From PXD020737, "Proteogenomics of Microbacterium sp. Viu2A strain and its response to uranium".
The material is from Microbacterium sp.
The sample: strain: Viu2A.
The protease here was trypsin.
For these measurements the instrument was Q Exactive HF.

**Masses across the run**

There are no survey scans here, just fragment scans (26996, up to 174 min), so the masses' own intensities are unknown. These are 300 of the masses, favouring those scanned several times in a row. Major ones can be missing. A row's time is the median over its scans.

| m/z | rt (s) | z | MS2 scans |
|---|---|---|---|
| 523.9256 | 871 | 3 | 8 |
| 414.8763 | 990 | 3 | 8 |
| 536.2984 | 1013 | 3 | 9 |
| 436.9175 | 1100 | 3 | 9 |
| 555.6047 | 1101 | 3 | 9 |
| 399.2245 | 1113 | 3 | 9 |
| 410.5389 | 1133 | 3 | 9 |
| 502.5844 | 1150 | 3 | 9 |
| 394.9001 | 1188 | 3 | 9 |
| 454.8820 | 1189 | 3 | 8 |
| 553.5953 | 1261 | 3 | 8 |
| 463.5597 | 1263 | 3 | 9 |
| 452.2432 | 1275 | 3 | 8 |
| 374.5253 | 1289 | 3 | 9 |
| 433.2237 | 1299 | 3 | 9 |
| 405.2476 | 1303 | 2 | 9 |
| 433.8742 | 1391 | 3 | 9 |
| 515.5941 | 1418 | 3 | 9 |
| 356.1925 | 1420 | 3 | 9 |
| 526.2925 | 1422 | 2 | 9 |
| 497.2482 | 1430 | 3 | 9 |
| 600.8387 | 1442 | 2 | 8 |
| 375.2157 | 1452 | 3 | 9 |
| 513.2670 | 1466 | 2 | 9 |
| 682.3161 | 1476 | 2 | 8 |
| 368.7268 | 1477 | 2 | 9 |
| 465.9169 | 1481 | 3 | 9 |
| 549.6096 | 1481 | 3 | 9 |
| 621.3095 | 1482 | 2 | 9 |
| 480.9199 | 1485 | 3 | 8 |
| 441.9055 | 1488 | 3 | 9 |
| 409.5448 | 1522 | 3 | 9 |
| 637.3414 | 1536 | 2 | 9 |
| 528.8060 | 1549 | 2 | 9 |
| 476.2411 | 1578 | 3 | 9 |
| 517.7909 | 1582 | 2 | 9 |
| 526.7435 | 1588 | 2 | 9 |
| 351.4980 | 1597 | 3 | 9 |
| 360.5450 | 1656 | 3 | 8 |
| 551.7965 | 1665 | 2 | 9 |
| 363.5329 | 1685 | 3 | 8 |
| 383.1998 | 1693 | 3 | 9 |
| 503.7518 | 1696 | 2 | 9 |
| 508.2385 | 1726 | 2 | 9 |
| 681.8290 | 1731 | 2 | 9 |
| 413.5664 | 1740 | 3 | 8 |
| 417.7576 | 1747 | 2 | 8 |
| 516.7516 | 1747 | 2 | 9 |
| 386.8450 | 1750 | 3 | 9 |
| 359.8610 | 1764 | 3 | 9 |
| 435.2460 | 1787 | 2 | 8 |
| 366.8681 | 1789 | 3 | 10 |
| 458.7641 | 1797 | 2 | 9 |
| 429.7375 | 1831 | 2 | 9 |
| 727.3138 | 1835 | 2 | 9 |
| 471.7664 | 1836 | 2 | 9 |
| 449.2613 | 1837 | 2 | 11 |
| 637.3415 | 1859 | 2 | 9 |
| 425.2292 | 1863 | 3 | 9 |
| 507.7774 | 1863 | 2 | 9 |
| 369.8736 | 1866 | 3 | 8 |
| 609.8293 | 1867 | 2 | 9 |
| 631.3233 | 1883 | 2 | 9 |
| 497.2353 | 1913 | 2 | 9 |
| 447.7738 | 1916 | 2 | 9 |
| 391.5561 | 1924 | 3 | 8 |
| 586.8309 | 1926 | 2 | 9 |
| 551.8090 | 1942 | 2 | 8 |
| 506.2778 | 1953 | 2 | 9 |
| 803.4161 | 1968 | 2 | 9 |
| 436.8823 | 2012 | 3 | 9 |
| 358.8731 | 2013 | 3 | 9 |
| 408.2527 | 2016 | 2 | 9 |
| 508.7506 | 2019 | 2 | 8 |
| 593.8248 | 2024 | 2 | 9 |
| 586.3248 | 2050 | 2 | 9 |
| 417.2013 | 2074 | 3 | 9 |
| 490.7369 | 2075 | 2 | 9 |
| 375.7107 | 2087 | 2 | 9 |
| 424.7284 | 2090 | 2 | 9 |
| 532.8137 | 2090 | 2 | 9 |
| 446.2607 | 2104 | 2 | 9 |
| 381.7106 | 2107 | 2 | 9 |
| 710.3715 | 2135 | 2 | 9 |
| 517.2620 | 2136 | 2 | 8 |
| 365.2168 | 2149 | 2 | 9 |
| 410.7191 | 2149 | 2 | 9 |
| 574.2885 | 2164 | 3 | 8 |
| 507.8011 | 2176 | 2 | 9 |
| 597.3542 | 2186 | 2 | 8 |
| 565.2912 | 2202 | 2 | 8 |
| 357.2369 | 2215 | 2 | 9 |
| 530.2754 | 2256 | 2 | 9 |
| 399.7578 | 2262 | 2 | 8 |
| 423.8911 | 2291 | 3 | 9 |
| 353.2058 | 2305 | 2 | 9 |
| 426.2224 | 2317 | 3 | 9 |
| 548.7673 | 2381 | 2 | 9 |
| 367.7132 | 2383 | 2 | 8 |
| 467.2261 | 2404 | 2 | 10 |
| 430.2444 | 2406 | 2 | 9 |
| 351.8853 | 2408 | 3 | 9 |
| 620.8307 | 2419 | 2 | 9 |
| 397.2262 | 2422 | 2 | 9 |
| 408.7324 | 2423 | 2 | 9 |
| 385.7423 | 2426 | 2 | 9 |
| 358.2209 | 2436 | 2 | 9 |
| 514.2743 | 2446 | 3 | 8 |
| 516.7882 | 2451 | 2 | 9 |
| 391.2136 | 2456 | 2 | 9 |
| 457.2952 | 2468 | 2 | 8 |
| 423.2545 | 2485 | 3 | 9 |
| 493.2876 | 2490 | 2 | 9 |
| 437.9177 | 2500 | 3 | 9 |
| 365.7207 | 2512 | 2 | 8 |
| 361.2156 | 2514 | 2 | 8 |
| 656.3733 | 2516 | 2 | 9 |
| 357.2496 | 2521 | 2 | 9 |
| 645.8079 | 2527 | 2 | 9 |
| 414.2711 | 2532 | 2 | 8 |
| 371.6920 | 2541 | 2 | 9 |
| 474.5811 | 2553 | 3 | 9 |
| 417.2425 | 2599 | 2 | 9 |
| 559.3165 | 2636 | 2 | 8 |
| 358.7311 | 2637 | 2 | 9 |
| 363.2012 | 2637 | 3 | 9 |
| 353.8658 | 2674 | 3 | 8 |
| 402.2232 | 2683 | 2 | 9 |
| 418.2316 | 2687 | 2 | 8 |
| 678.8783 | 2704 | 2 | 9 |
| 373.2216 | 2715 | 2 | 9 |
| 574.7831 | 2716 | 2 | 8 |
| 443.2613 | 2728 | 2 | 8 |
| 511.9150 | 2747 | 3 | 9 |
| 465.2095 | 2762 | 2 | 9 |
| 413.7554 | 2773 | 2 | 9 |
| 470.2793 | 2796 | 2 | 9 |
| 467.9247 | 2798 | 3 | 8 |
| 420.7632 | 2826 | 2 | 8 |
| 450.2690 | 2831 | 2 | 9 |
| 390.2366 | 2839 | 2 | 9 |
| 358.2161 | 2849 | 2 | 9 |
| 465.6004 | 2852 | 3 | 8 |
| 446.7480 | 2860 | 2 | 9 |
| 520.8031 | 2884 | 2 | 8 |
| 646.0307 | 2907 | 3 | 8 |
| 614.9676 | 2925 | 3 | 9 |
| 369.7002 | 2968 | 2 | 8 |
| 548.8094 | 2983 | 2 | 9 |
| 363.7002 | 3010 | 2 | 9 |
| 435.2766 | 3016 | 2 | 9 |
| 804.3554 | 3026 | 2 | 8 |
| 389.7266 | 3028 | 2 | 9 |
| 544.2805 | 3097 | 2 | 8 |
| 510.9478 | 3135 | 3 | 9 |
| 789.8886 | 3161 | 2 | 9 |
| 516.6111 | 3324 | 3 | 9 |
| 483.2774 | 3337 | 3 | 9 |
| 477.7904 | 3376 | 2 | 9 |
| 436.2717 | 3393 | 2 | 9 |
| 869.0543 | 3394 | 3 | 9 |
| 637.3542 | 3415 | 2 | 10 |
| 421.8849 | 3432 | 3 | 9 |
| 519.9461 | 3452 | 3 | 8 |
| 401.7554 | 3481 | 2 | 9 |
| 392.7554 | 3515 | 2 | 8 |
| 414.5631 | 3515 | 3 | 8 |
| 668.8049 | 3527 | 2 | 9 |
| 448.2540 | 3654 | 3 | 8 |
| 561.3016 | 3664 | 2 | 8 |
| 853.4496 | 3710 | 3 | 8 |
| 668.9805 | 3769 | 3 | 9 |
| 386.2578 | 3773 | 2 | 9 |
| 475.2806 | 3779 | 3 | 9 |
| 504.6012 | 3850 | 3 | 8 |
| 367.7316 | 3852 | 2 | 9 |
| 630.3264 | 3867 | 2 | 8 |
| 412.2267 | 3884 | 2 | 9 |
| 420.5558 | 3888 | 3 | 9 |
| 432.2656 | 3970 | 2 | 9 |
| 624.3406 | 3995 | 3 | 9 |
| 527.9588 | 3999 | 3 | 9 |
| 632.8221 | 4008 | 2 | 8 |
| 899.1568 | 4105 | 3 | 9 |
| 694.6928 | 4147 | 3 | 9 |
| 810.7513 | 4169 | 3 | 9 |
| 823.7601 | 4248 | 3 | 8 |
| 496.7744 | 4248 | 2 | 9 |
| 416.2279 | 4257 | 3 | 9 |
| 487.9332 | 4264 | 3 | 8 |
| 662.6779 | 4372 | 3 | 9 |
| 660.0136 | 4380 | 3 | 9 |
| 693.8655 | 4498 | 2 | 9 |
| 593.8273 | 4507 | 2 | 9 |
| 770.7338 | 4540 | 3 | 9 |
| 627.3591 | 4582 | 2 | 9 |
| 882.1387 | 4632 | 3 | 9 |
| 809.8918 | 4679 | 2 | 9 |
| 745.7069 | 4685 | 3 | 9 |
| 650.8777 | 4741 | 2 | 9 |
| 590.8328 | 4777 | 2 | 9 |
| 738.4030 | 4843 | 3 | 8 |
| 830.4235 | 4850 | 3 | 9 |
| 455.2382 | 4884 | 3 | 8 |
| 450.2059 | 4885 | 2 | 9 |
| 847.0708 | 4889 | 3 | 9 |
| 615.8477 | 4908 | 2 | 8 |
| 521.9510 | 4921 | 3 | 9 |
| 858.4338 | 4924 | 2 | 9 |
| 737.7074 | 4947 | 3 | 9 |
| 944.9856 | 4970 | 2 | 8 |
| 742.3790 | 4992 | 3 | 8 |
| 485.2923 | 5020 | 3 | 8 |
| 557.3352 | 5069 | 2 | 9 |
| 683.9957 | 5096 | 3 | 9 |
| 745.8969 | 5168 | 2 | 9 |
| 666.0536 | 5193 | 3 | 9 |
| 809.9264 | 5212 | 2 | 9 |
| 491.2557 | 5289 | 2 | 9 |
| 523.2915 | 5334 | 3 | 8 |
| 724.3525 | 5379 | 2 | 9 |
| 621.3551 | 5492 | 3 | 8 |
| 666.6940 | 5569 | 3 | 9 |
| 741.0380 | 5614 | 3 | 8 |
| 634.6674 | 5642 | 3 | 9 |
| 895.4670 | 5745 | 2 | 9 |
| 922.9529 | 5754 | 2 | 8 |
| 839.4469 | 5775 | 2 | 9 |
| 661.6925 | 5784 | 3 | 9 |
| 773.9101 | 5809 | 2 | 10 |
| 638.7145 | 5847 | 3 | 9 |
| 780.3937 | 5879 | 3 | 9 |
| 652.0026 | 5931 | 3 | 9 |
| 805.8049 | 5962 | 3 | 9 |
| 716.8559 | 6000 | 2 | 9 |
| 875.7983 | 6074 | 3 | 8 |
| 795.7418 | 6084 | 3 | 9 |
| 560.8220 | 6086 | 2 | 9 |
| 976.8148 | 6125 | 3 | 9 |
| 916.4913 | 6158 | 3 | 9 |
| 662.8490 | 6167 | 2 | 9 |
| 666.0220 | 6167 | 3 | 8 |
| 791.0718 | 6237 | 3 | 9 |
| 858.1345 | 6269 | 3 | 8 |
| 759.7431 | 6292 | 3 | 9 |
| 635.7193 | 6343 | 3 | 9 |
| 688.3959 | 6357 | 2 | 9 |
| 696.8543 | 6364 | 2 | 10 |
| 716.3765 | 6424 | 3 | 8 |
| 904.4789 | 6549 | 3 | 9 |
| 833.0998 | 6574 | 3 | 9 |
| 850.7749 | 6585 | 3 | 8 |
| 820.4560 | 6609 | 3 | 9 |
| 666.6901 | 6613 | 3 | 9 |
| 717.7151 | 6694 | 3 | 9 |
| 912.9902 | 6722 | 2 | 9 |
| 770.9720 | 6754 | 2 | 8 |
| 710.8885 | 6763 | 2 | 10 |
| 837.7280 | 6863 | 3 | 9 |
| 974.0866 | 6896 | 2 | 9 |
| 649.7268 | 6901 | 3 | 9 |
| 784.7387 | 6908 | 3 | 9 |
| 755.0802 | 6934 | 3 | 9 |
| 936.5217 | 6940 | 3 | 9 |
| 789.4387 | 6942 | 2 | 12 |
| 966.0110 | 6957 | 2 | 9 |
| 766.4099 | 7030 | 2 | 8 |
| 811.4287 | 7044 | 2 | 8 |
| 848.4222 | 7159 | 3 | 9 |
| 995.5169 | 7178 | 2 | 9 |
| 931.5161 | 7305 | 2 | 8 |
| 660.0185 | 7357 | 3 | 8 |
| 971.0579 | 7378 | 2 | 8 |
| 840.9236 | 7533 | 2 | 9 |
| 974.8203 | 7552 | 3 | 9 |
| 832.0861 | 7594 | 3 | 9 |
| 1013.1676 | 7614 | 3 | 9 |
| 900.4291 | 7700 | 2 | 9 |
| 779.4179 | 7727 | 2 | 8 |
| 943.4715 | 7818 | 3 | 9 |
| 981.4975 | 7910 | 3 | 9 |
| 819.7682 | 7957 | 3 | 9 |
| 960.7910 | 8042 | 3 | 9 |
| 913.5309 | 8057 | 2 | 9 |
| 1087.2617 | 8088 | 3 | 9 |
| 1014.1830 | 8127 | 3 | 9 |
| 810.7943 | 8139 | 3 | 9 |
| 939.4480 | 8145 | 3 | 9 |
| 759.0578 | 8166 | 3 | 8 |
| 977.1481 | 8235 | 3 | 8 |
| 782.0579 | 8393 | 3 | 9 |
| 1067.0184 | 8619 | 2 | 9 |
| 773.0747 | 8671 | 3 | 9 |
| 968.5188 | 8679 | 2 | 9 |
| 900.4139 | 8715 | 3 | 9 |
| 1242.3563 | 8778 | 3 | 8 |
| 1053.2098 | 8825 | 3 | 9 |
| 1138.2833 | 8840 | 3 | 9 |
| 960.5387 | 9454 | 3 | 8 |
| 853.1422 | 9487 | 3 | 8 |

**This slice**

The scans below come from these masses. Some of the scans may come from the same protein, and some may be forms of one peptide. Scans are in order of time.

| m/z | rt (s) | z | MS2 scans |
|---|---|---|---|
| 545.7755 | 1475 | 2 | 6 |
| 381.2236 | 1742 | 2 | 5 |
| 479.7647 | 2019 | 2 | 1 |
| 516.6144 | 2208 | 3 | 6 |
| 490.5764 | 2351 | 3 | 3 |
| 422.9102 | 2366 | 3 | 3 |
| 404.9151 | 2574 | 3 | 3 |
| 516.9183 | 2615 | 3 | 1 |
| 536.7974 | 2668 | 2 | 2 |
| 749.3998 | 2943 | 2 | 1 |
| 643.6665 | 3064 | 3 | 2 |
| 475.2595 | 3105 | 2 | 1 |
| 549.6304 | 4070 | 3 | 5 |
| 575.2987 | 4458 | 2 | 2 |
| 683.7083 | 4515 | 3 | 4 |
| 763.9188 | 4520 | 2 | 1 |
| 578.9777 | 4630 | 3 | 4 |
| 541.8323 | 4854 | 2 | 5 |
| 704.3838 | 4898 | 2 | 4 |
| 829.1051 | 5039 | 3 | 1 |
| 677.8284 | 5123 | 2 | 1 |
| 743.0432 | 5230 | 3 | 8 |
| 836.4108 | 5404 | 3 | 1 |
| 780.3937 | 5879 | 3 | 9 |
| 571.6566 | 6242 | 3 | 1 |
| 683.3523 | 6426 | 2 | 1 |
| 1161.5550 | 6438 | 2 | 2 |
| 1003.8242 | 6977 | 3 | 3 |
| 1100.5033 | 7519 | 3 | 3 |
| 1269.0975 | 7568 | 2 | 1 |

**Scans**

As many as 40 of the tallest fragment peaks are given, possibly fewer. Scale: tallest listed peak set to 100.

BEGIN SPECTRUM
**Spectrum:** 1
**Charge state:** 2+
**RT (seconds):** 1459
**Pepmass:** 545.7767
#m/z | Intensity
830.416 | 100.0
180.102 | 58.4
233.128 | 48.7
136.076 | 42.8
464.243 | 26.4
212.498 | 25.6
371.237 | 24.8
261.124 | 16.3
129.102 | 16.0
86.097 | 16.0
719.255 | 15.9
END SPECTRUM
Identified fragments:
  830.416 y7
  464.243 y8^2+
  261.124 b2
  129.102 y1-H2O
  233.128 a2
  136.076 Imm-Y
Call: YPPEEVQTK (very likely)
From: DNA ligase (ligA1, A0A4Y4B5C3, Microbacterium maritypicum)

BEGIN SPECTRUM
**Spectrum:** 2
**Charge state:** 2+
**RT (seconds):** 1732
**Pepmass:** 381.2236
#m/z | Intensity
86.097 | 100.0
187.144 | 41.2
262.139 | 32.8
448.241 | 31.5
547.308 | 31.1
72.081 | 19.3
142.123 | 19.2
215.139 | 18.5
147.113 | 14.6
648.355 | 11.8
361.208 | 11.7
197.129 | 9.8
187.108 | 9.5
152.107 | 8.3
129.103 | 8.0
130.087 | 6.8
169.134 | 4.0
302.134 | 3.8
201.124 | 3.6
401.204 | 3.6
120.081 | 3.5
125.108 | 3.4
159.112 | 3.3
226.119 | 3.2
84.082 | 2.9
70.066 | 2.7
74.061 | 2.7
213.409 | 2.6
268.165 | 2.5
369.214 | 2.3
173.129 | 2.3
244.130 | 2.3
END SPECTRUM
Identified fragments:
  147.113 y1
  262.139 y2
  361.208 y3
  448.241 y4
  547.308 y5
  648.355 y6
  215.139 b2
  129.103 y1-H2O
  130.087 y1-NH3
  244.130 y2-H2O
  197.129 b2-H2O
  187.144 a2
  159.112 internal VS-CO
  173.129 internal TV-CO
  187.108 internal VS
  201.124 internal TV
  302.134 internal SVD
  401.204 internal VSVD
  72.081 Imm-V
  74.061 Imm-T
  84.082 Imm-K-NH3
  86.097 Imm-L/I
Call: LTVSVDK (near certain)
From: 50S ribosomal protein L15 (rplO, A0ACD4B4E9, Microbacterium maritypicum)

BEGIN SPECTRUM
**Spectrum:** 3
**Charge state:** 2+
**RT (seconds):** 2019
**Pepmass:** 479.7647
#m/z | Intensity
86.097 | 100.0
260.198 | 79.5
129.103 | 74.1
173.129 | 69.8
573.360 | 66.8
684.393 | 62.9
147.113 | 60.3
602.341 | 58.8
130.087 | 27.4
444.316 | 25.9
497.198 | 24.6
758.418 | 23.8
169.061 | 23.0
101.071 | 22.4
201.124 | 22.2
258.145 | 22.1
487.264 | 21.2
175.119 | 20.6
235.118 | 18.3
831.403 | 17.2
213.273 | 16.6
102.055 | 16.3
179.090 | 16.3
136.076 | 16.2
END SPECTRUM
Identified fragments:
  147.113 y1
  260.198 y2
  444.316 y4
  573.360 y5
  129.103 y1-H2O
  130.087 y1-NH3
  684.393 y6-NH3
  169.061 b2-H2O
  497.198 b5-H2O
  102.055 a1
  86.097 Imm-L/I
  101.071 Imm-Q
Call: EGAQEAILK (near certain)
From: DNA ligase (ligA1, A0A4Y4B5C3, Microbacterium maritypicum)

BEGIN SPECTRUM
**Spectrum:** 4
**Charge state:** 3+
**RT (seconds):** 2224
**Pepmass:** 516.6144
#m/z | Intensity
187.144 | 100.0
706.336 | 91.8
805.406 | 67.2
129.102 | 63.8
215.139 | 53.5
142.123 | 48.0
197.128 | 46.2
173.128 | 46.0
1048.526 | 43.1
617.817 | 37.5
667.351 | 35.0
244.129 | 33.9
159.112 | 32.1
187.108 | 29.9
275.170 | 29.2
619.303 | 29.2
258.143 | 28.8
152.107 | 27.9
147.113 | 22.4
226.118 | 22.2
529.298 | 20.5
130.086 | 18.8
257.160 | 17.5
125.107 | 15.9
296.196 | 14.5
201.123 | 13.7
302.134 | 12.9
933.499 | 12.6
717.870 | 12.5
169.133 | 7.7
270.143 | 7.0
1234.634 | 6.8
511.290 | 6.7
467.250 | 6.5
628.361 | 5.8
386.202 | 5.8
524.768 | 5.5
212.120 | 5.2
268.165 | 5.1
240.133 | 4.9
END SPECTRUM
Against scan 2, this peptide measures about 786.39 Da heavier. Recurring here: scan 2's b2 and y1. Moved by the same mass: that scan's y2 to 1048.526 (y10 here), y4 to 1234.634 (y12 here).
Identified fragments:
  147.113 y1
  275.170 y2
  619.303 y6
  706.336 y7
  805.406 y8
  933.499 y9
  467.250 y9^2+
  1048.526 y10
  524.768 y10^2+
  1234.634 y12
  617.817 y12^2+
  667.351 y13^2+
  717.870 y14^2+
  215.139 b2
  129.102 y1-H2O
  130.086 y1-NH3
  257.160 y2-H2O
  258.143 y2-NH3
  386.202 y3-H2O
  197.128 b2-H2O
  296.196 b3-H2O
  187.144 a2
  159.112 internal VS-CO
  173.128 internal TV-CO
  187.108 internal VS
  201.123 internal TV
  244.129 internal DK
  302.134 internal SVD
Call: LTVSVDKVSGSAEQK (near certain)
From: 50S ribosomal protein L15 (rplO, A0ACD4B4E9, Microbacterium maritypicum)

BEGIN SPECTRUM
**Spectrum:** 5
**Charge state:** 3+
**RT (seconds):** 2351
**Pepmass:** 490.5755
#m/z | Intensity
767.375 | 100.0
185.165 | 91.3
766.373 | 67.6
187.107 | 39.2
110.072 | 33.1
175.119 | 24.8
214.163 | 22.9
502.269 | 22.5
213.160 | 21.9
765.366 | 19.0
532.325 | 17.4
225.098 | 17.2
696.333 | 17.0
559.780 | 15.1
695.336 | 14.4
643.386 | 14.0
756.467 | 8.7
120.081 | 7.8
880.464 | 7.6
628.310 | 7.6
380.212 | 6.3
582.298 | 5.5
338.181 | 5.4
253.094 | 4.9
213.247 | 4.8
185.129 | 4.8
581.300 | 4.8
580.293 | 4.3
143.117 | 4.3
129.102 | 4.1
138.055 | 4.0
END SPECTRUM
Identified fragments:
  175.119 y1
  532.325 y4
  502.269 y8^2+
  559.780 y9^2+
  628.310 y10^2+
  187.107 a2
  110.072 Imm-H
  120.081 Imm-F
Call: DVHDERGEPLFR (very likely)
From: Uncharacterized protein (MLI01_10680, A0A4Y4B8G5, Microbacterium maritypicum)

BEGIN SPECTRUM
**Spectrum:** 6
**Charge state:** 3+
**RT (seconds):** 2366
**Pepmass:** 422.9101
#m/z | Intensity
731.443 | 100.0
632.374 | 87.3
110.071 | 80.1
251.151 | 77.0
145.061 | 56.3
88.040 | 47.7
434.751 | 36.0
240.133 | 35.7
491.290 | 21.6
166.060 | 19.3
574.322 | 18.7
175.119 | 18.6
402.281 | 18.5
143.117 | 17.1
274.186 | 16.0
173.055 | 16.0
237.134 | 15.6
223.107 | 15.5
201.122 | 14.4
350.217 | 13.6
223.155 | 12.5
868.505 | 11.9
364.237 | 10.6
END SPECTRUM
Identified fragments:
  402.281 y3
  632.374 y5
  731.443 y6
  868.505 y7
  434.751 y7^2+
  491.290 y8^2+
  173.055 b2
  88.040 a1
  145.061 a2
  201.122 internal VT
  223.155 internal LH-CO
  237.134 internal HV
  251.151 internal LH
  350.217 internal LHV
  110.071 Imm-H
Call: DGLLHVTEVRK (near certain)
From: Polyribonucleotide nucleotidyltransferase (pnp, A0A4Y4B6L8, Microbacterium maritypicum)

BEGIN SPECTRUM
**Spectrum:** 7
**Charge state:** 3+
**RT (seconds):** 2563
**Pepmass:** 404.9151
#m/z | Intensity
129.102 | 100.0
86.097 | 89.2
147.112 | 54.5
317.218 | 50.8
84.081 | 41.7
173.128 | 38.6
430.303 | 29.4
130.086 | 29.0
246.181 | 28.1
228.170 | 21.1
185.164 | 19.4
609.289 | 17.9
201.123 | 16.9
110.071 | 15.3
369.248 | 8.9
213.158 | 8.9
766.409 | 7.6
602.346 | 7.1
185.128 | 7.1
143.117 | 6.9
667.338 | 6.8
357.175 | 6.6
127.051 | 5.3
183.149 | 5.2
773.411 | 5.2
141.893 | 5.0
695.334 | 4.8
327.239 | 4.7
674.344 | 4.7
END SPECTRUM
Identified fragments:
  147.112 y1
  246.181 y2
  317.218 y3
  430.303 y4
  602.346 y6
  773.411 y8
  228.170 b2
  327.239 b3
  129.102 y1-H2O
  130.086 y1-NH3
  766.409 b8-NH3
  185.128 internal IA
  185.164 internal VL-CO
  213.158 internal VL
  357.175 internal GDIA
  84.081 Imm-K-NH3
  86.097 Imm-L/I
Call: VKVLGNGDIAVK (near certain)
From: 50S ribosomal protein L15 (rplO, A0ACD4B4E9, Microbacterium maritypicum)

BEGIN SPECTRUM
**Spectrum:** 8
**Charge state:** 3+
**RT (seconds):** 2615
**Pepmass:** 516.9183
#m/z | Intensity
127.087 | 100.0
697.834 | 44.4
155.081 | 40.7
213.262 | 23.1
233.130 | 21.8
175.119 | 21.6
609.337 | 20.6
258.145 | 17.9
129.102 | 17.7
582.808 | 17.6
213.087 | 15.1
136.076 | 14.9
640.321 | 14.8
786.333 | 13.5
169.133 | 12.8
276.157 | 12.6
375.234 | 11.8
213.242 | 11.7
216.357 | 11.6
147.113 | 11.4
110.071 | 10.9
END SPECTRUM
Identified fragments:
  175.119 y1
  375.234 y3
  609.337 y5
  582.808 y10^2+
  640.321 y11^2+
  697.834 y12^2+
  155.081 b2
  127.087 a2
  213.087 internal PD
  136.076 Imm-Y
Call: GPDDGRVQDAYSLR (very likely)
From: Histidine ammonia-lyase (hutH, A0AAD3ZXZ2, Microbacterium maritypicum)

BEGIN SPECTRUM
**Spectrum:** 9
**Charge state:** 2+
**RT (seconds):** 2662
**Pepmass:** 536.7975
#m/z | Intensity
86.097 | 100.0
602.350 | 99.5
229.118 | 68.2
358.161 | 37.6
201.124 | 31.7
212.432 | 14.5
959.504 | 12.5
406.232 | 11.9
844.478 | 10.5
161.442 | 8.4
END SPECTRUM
Identified fragments:
  406.232 y4
  602.350 y6
  844.478 y8
  959.504 y9
  229.118 b2
  358.161 b3
  201.124 a2
  86.097 Imm-L/I
Call: IDEIPVSATK (near certain)
From: 3-oxoacyl-[acyl-carrier-protein] synthase 2 (F6W70_09200, A0A4Y4B8S5, Microbacterium maritypicum)

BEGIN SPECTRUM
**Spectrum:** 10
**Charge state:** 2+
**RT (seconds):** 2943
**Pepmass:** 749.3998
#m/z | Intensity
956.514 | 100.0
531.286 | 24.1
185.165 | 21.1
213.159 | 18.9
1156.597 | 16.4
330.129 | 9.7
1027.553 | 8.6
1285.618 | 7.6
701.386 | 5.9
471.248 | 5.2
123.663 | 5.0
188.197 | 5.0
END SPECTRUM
Identified fragments:
  531.286 y5
  701.386 y7
  956.514 y10
  1027.553 y11
  1156.597 y12
  1285.618 y13
  213.159 b2
  471.248 b4
  185.165 a2
  330.129 internal EEA
Call: VIEEAPSAGIPASTR (very likely)
From: a variant or close relative of biotin carboxylase (F6W70_08055, A0AAD3X595, Microbacterium maritypicum)

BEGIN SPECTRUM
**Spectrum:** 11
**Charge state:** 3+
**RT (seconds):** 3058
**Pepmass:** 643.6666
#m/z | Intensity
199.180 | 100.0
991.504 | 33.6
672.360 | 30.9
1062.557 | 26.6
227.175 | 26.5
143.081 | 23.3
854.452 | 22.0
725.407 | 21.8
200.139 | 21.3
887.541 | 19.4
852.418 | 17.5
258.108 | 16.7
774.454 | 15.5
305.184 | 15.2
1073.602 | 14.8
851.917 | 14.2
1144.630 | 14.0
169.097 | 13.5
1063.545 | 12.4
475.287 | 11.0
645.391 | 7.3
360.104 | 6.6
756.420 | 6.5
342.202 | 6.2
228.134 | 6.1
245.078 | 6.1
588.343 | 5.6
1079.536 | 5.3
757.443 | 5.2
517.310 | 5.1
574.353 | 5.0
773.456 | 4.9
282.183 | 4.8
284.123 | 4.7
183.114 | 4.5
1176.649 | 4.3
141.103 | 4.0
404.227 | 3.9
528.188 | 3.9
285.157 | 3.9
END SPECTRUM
Identified fragments:
  404.227 y4
  517.310 y5
  588.343 y6
  725.407 y7
  854.452 y8
  991.504 y9
  1062.557 y10
  672.360 y13^2+
  851.917 y16^2+
  227.175 b2
  342.202 b3
  199.180 a2
  141.103 internal PA-CO
  143.081 internal AA
  169.097 internal PA
  245.078 internal DE
  282.183 internal PAL
  284.123 internal DPA
  360.104 internal DED
  852.418 y16^2+ M+1
Call: LIDEDPALAHEHALAASR (near certain)
From: Primosomal protein (PWF71_06030, A0AAJ5VDH8, Microbacterium maritypicum)

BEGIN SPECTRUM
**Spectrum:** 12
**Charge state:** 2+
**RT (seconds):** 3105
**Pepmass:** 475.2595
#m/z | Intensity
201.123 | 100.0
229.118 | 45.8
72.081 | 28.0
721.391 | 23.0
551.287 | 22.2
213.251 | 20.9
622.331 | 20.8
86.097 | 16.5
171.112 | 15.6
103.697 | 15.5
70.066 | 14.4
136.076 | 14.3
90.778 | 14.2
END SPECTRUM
Identified fragments:
  551.287 y5
  622.331 y6
  721.391 y7
  229.118 b2
  201.123 a2
  171.112 internal VA
  72.081 Imm-V
  86.097 Imm-L/I
  136.076 Imm-Y
Call: DIVAYAAAR (toss-up) / DLVAYAAAR (toss-up)
From: Family 20 glycosylhydrolase (NMQ05_00550, A0ACD4B6U7, Microbacterium maritypicum)

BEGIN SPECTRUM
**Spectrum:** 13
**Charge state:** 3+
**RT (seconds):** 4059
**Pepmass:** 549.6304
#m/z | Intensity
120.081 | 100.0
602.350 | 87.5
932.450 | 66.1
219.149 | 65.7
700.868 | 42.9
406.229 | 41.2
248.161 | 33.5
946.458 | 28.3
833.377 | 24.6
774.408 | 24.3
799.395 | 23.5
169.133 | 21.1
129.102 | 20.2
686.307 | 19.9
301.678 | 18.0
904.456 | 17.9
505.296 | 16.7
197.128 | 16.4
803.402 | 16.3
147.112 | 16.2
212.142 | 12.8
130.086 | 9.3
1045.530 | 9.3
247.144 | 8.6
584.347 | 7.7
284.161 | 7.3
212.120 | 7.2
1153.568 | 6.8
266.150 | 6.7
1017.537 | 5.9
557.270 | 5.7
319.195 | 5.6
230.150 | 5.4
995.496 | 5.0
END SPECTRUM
Against scan 9, the neutral mass is about 574.29 Da heavier. Recurring here: scan 9's y4 and y6. Shifted by that mass: that scan's b2 to 803.402 (b7 here), b3 to 932.450 (b8 here).
Identified fragments:
  147.112 y1
  248.161 y2
  319.195 y3
  406.229 y4
  505.296 y5
  602.350 y6
  301.678 y6^2+
  700.868 y13^2+
  774.408 y14^2+
  247.144 b2
  803.402 b7
  932.450 b8
  1045.530 b9
  129.102 y1-H2O
  130.086 y1-NH3
  230.150 y2-H2O
  584.347 y6-H2O
  219.149 a2
  904.456 a8
  1017.537 a9
  169.133 internal PV-CO
  197.128 internal PV
  266.150 internal PVS-H2O
  284.161 internal PVS
  120.081 Imm-F
Call: VFGDRIDEIPVSATK (near certain)
From: 3-oxoacyl-[acyl-carrier-protein] synthase 2 (F6W70_09200, A0A4Y4B8S5, Microbacterium maritypicum)

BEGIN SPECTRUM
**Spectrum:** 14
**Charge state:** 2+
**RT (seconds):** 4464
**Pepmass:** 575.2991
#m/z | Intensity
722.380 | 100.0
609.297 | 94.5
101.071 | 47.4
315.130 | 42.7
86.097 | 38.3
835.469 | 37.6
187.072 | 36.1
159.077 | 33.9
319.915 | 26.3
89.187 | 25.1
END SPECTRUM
Identified fragments:
  609.297 y5
  722.380 y6
  835.469 y7
  187.072 b2
  315.130 b3
  159.077 a2
  86.097 Imm-L/I
  101.071 Imm-Q
Call: DAQLIAESFR (very likely)
From: Cell division protein SepF (sepF, A0ACD4BAF6, Microbacterium maritypicum)

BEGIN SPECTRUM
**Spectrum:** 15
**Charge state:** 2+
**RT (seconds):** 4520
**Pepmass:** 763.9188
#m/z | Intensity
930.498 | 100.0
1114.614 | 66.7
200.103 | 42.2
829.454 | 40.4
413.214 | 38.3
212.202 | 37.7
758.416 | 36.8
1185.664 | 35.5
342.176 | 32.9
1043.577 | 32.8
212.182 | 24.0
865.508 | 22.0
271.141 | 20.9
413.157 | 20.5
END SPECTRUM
Identified fragments:
  758.416 y6
  829.454 y7
  930.498 y8
  1043.577 y9
  1114.614 y10
  1185.664 y11
  200.103 b3
  271.141 b4
  342.176 b5
  413.214 b6
Call: GAAAAAALTAVQEVQR (near certain)
From: Cell division ATP-binding protein FtsE (ftsE, A0A4Y4B7T2, Microbacterium maritypicum)

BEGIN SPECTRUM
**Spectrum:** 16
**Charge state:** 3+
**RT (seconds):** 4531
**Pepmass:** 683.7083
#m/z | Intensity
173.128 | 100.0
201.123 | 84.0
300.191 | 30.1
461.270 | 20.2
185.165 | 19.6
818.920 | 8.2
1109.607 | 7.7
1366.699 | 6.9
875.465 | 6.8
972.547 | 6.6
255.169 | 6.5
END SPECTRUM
Identified fragments:
  461.270 y5
  972.547 y11
  1109.607 y12
  1366.699 y15
  818.920 y19^2+
  875.465 y20^2+
  201.123 b2
  300.191 b3
  173.128 a2
Call: TVVIGGGVAGEHAAANALGLGSK (very likely)
From: Alanine dehydrogenase (ald, A0AAJ5V9D9, Microbacterium maritypicum)

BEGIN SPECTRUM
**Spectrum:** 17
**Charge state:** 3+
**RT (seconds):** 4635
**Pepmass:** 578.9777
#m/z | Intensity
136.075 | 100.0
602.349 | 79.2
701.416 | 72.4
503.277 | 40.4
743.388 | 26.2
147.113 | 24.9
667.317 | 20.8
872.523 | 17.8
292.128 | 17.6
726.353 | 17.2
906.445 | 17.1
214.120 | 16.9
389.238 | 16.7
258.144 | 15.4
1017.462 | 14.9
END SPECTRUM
Identified fragments:
  147.113 y1
  389.238 y3
  503.277 y4
  602.349 y5
  701.416 y6
  743.388 b6
  906.445 b7
  258.144 y2-H2O
  726.353 b6-NH3
  1017.462 b8-NH3
  214.120 internal VN
  292.128 internal YQ
  136.075 Imm-Y
Call: NPFRVEYQVVNLEK (near certain)
From: 50S ribosomal protein L15 (rplO, A0ACD4B4E9, Microbacterium maritypicum)

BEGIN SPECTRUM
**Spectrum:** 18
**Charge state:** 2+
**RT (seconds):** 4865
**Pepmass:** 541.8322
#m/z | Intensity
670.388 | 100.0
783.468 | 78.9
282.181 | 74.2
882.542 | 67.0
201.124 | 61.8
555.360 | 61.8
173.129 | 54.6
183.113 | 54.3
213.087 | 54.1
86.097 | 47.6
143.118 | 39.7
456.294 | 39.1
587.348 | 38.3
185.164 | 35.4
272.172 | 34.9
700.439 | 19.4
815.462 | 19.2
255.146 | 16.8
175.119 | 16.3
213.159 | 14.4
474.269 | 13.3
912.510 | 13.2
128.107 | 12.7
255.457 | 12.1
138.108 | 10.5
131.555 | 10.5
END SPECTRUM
Identified fragments:
  175.119 y1
  272.172 y2
  456.294 y4
  555.360 y5
  670.388 y6
  783.468 y7
  882.542 y8
  201.124 b2
  255.146 y2-NH3
  183.113 b2-H2O
  282.181 b3-H2O
  173.129 a2
  185.164 internal VI-CO
  213.159 internal VI
  86.097 Imm-L/I
Call: VTVIDVALPR (near certain)
From: Alanine dehydrogenase (ald, A0AAJ5V9D9, Microbacterium maritypicum)
Probably co-isolated: GIPDIIAVER (2+), giving y4 474.269, y5 587.348, y6 700.439, y7 815.462, y8 912.510

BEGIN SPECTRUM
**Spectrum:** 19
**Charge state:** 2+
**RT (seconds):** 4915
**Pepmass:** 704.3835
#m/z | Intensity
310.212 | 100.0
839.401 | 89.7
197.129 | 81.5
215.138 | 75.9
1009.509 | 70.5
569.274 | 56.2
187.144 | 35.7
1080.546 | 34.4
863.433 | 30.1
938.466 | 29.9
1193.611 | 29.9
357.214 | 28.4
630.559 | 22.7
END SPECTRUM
Identified fragments:
  569.274 y6
  839.401 y9
  938.466 y10
  1009.509 y11
  1080.546 y12
  1193.611 y13
  215.138 b2
  197.129 b2-H2O
  310.212 b3-H2O
  187.144 a2
  357.214 internal TLAA
Call: ITLAAVAQAHGLDAG (very likely)
From: Alanine dehydrogenase (ald, A0AAJ5V9D9, Microbacterium maritypicum)

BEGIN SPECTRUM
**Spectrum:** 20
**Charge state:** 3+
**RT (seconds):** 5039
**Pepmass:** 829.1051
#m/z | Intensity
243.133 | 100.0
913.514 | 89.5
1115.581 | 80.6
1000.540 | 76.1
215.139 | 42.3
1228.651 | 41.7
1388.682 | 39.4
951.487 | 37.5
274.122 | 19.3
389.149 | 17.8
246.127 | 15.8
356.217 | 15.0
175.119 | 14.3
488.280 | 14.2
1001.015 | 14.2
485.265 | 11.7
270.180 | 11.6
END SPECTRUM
Identified fragments:
  175.119 y1
  951.487 y18^2+
  1001.015 y19^2+
  243.133 b2
  356.217 b3
  485.265 b4
  215.139 a2
Call: LEIEVTGSGASEIPRDESN(deam)LIVR (long shot) / LEIEVTGSGASEIPRDESNLIVR at M+1 (long shot)
From: Homoserine kinase (thrB, A0AAJ5V917, Microbacterium maritypicum), if the peptide is right

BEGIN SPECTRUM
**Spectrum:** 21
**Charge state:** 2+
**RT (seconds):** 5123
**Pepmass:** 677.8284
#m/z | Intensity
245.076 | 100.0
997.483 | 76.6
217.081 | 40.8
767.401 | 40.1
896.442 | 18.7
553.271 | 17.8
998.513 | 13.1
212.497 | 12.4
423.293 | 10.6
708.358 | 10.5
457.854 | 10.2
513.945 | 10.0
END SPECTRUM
Identified fragments:
  553.271 y5
  767.401 y7
  896.442 y8
  997.483 y9
  245.076 b2
  217.081 a2
Call: DEITETIFSGSR (very likely)
From: ABC transporter substrate-binding protein (F6W70_05415, A0AAD3ZZA7, Microbacterium maritypicum)

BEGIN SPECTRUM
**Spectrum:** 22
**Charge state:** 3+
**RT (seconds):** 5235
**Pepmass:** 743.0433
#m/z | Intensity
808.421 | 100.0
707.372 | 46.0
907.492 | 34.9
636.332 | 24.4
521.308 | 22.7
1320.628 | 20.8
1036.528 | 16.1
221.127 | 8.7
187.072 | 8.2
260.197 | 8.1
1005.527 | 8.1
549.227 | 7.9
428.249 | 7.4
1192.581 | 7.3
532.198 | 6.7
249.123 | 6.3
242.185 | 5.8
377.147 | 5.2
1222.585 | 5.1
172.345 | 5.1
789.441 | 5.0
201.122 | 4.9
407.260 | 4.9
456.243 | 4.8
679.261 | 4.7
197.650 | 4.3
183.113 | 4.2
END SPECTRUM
Identified fragments:
  260.197 y2
  407.260 y3
  521.308 y4
  636.332 y5
  707.372 y6
  808.421 y7
  907.492 y8
  1036.528 y9
  1222.585 y11
  242.185 b2
  428.249 b4
  789.441 b7
  1005.527 b9
  1320.628 b12
  183.113 internal VT-H2O
  187.072 internal EG
  201.122 internal VT
  221.127 internal TF-CO
  249.123 internal TF
  377.147 internal DNF
Call: IKEGLTFTDGEEVTADNFIK (near certain)
From: ABC transporter substrate-binding protein (F6W70_05415, A0AAD3ZZA7, Microbacterium maritypicum)

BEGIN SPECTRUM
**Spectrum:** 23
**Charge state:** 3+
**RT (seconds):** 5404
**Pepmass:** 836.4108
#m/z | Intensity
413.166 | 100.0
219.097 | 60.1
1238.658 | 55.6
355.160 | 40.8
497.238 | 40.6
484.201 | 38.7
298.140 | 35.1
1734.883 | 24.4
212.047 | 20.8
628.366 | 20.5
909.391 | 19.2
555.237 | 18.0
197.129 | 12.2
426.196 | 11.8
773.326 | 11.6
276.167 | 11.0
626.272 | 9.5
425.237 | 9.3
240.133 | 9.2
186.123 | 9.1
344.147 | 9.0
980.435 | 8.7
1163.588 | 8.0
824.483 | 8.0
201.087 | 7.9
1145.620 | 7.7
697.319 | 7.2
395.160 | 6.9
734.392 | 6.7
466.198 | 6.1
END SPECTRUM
Identified fragments:
  219.097 y2
  773.326 y8
  186.123 b2
  628.366 b6
  824.483 b8
  1238.658 b12
  1734.883 b18
  201.087 y2-H2O
  240.133 internal APA
  298.140 internal PAE
  355.160 internal DAPA
  413.166 internal PAED
  425.237 internal PVLD
  426.196 internal PAADA
  484.201 internal PAEDA
  555.237 internal PAEDAA
Call: GKLSLEPVLDDAPAADAAPAEDAAAE (toss-up)
From: Polyribonucleotide nucleotidyltransferase (pnp, A0A4Y4B6L8, Microbacterium maritypicum), if the peptide is right

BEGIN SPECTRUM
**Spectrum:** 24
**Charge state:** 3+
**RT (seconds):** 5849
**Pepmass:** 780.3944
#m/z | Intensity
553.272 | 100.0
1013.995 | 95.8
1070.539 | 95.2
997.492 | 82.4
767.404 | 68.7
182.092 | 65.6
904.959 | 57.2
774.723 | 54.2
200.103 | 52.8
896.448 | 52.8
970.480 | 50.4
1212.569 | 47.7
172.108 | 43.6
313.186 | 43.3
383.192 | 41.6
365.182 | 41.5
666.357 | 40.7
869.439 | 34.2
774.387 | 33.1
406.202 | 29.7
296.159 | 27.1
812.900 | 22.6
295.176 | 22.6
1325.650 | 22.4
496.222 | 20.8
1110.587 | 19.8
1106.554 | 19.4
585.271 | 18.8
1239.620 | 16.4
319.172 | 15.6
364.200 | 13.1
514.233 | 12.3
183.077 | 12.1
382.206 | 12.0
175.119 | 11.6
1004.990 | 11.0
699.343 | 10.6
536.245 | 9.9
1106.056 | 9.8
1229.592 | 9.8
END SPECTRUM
Against scan 21, the neutral mass is about 984.52 Da heavier. Recurring here: scan 21's y5, y7, y8 and y9. Shifted by that mass: that scan's b2 to 1229.592 (b11 here).
Identified fragments:
  175.119 y1
  319.172 y3
  406.202 y4
  553.272 y5
  666.357 y6
  767.404 y7
  896.448 y8
  997.492 y9
  1110.587 y10
  1239.620 y11
  812.900 y14^2+
  869.439 y15^2+
  904.959 y16^2+
  970.480 y17^2+
  1013.995 y18^2+
  1070.539 y19^2+
  1106.056 y20^2+
  200.103 b2
  313.186 b3
  1229.592 b11
  536.245 y5-NH3
  1004.990 y18-H2O^2+
  182.092 b2-H2O
  183.077 b2-NH3
  295.176 b3-H2O
  296.159 b3-NH3
  382.206 b4-H2O
  383.192 b4-NH3
  514.233 b5-NH3
  585.271 b6-NH3
  1212.569 b11-NH3
  1325.650 b12-NH3
  172.108 a2
  774.387 precursor-H2O^3+
  774.723 precursor-NH3^3+
  1106.554 y20^2+ M+1
Call: QALSMAINRDEITETIFSGSR (near certain)
From: ABC transporter substrate-binding protein (F6W70_05415, A0AAD3ZZA7, Microbacterium maritypicum)

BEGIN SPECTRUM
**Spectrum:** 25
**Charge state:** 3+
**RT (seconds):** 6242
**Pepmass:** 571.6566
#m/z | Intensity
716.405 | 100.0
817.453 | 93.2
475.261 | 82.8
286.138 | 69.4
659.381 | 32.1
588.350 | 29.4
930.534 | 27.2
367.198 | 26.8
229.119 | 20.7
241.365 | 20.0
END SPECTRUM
Identified fragments:
  475.261 y4
  588.350 y5
  659.381 y6
  716.405 y7
  817.453 y8
  930.534 y9
  229.119 b2
  286.138 b3
Call: LDGIPTSVLTGALTQAR (near certain)
From: Polyribonucleotide nucleotidyltransferase (pnp, A0A4Y4B6L8, Microbacterium maritypicum)

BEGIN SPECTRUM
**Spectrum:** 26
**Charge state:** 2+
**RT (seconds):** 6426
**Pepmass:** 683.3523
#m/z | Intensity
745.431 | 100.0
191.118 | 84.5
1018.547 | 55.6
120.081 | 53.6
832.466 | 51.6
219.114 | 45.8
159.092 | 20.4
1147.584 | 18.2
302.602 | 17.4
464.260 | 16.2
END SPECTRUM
Identified fragments:
  464.260 y4
  745.431 y7
  832.466 y8
  1018.547 y9
  1147.584 y10
  219.114 b2
  191.118 a2
  120.081 Imm-F
  159.092 Imm-W
Call: AFEWSPALFAAR (very likely)
From: Primosomal protein (PWF71_06030, A0AAJ5VDH8, Microbacterium maritypicum)

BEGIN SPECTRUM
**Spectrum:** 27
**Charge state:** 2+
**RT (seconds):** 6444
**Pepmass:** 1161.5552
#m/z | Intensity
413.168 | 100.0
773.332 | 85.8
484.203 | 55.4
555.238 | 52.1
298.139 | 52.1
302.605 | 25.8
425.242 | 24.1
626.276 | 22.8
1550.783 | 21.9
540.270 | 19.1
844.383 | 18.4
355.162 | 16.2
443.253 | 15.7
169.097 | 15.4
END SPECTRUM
Identified fragments:
  773.332 y8
  844.383 y9
  443.253 b4
  425.242 b4-H2O
  298.139 internal PAE
  355.162 internal DAPA
  413.168 internal PAED
  484.203 internal PAEDA
  540.270 internal PVLDD
  555.238 internal PAEDAA
Call: LSLEPVLDDAPAADAAPAEDAAAE (toss-up)
From: Polyribonucleotide nucleotidyltransferase (pnp, A0A4Y4B6L8, Microbacterium maritypicum), if the peptide is right

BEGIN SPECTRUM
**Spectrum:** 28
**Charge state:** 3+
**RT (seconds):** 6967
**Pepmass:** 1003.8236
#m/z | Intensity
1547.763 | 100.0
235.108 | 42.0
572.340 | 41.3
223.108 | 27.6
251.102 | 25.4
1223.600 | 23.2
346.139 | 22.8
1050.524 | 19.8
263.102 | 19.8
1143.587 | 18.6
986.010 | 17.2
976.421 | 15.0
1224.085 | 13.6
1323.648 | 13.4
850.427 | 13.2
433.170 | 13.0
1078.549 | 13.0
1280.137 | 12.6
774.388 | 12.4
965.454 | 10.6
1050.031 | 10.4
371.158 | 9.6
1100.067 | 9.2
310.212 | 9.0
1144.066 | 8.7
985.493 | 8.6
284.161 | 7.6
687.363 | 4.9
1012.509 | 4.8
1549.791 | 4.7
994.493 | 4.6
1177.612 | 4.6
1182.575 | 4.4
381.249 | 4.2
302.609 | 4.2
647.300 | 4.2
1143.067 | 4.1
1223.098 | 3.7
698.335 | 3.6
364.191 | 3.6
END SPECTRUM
Identified fragments:
  572.340 y5
  687.363 y6
  850.427 y7
  965.454 y8
  1078.549 y9
  1177.612 y10
  1547.763 y14
  774.388 y14^2+
  1280.137 y24^2+
  1323.648 y25^2+
  263.102 b2
  647.300 b6
  1223.098 y23-NH3^2+
  346.139 b3-H2O
  433.170 b4-H2O
  235.108 a2
  284.161 internal SPV
  310.212 internal PVI
  371.158 internal PGSE
  381.249 internal PVIA
Call: DFTSPVIAGWSDSVPGSEVLDYDPEKAK (very likely)
From: ABC transporter substrate-binding protein (F6W70_05415, A0AAD3ZZA7, Microbacterium maritypicum)

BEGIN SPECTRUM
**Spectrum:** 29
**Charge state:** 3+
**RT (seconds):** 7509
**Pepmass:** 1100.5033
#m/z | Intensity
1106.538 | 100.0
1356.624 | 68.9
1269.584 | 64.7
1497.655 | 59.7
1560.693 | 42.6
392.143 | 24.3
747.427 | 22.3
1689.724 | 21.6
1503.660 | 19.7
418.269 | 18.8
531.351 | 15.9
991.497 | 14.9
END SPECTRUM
Identified fragments:
  418.269 y4
  531.351 y5
  747.427 y7
  991.497 y9
  1269.584 y11
  1356.624 y12
  1503.660 y13
  1560.693 y14
  1689.724 y15
  1106.538 b10
  1497.655 b13
  392.143 internal FED
Call: LSNGHLSSYFFEDIEGFSYDEDSELTGLK (very likely)
From: ABC transporter substrate-binding protein (F6W70_05415, A0AAD3ZZA7, Microbacterium maritypicum)

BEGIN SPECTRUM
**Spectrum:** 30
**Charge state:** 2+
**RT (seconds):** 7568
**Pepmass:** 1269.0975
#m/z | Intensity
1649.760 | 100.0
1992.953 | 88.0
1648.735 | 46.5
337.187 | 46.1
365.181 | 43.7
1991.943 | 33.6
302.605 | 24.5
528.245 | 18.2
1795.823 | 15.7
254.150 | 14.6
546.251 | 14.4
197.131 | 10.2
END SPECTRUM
Identified fragments:
  1648.735 y14
  1795.823 y15
  1991.943 y17
  546.251 b5
  365.181 b4-H2O
  528.245 b5-H2O
  254.150 internal PGV
Call: EPGVYPVFPAYSDEVYSFVSER (toss-up)
From: Polyribonucleotide nucleotidyltransferase (pnp, A0A4Y4B6L8, Microbacterium maritypicum), if the peptide is right

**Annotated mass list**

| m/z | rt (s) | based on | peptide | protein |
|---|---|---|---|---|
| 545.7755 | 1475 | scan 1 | YPPEEVQTK | ligA1 |
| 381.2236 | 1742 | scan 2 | LTVSVDK | rplO |
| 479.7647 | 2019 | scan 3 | EGAQEAILK | ligA1 |
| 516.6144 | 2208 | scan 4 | LTVSVDKVSGSAEQK | rplO |
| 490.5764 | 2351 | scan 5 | DVHDERGEPLFR | Uncharacterized protein (A0A4Y4B8G5) |
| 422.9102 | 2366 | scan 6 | DGLLHVTEVRK | pnp |
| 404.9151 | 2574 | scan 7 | VKVLGNGDIAVK | rplO |
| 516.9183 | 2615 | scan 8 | GPDDGRVQDAYSLR | hutH |
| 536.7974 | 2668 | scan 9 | IDEIPVSATK | 3-oxoacyl-[acyl-carrier-protein] synthase 2 (A0A4Y4B8S5) |
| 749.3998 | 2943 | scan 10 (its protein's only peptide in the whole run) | VIEEAPSAGIPASTR | a variant or close relative of biotin carboxylase (A0AAD3X595) (rests on one peptide) |
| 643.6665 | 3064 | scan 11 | LIDEDPALAHEHALAASR | Primosomal protein (A0AAJ5VDH8) |
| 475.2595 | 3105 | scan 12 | DIVAYAAAR (I or L uncertain) | Family 20 glycosylhydrolase (A0ACD4B6U7) |
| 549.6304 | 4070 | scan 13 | VFGDRIDEIPVSATK | 3-oxoacyl-[acyl-carrier-protein] synthase 2 (A0A4Y4B8S5) |
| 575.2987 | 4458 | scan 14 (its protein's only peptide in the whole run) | DAQLIAESFR | sepF (rests on one peptide) |
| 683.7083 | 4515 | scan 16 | TVVIGGGVAGEHAAANALGLGSK | ald |
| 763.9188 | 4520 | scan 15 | GAAAAAALTAVQEVQR | ftsE |
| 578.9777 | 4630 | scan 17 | NPFRVEYQVVNLEK | rplO |
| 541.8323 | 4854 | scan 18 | VTVIDVALPR | ald |
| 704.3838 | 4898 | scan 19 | ITLAAVAQAHGLDAG | ald |
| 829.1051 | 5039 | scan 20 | LEIEVTGSGASEIPRDESN(deam)LIVR (only a guess) | thrB, if the peptide is right |
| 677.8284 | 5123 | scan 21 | DEITETIFSGSR | ABC transporter substrate-binding protein (A0AAD3ZZA7) |
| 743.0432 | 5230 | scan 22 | IKEGLTFTDGEEVTADNFIK | ABC transporter substrate-binding protein (A0AAD3ZZA7) |
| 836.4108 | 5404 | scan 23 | GKLSLEPVLDDAPAADAAPAEDAAAE (uncertain) | pnp, if the peptide is right |
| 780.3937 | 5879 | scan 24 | QALSMAINRDEITETIFSGSR | ABC transporter substrate-binding protein (A0AAD3ZZA7) |
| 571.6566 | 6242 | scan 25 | LDGIPTSVLTGALTQAR | pnp |
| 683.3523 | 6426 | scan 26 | AFEWSPALFAAR | Primosomal protein (A0AAJ5VDH8) |
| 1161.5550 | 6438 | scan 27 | LSLEPVLDDAPAADAAPAEDAAAE (uncertain) | pnp, if the peptide is right |
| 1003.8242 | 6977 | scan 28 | DFTSPVIAGWSDSVPGSEVLDYDPEKAK | ABC transporter substrate-binding protein (A0AAD3ZZA7) |
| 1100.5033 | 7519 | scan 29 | LSNGHLSSYFFEDIEGFSYDEDSELTGLK | ABC transporter substrate-binding protein (A0AAD3ZZA7) |
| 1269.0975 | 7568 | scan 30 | EPGVYPVFPAYSDEVYSFVSER (uncertain) | pnp, if the peptide is right |

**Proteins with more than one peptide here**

- Scans 1 and 3: 2 peptides of DNA ligase (ligA1, A0A4Y4B5C3, Microbacterium maritypicum). These scans cover residues 360-368 and 709-717 of its 777 residues.
- Scans 2, 4, 7 and 17: 4 peptides of 50S ribosomal protein L15 (rplO, A0ACD4B4E9, Microbacterium maritypicum). These scans cover residues 135-148 and 176-202 of its 211 residues.
- Scans 6 and 25: 2 peptides of Polyribonucleotide nucleotidyltransferase (pnp, A0A4Y4B6L8, Microbacterium maritypicum). These scans cover residues 556-572 and 692-702 of its 758 residues. Scans 23, 27 and 30 may belong here too.
- Scans 9 and 13: 2 peptides of 3-oxoacyl-[acyl-carrier-protein] synthase 2 (F6W70_09200, A0A4Y4B8S5, Microbacterium maritypicum). These scans cover residues 320-334 of its 412 residues.
- Scans 11 and 26: 2 peptides of Primosomal protein (PWF71_06030, A0AAJ5VDH8, Microbacterium maritypicum). These scans cover residues 379-396 and 505-516 of its 631 residues.
- Scans 16, 18 and 19: 3 peptides of Alanine dehydrogenase (ald, A0AAJ5V9D9, Microbacterium maritypicum). These scans cover residues 171-203 and 350-364 of its 364 residues.
- Scans 21, 22, 24, 28 and 29: 5 peptides of ABC transporter substrate-binding protein (F6W70_05415, A0AAD3ZZA7, Microbacterium maritypicum). These scans cover residues 113-132, 140-168, 324-344 and 349-376 of its 550 residues.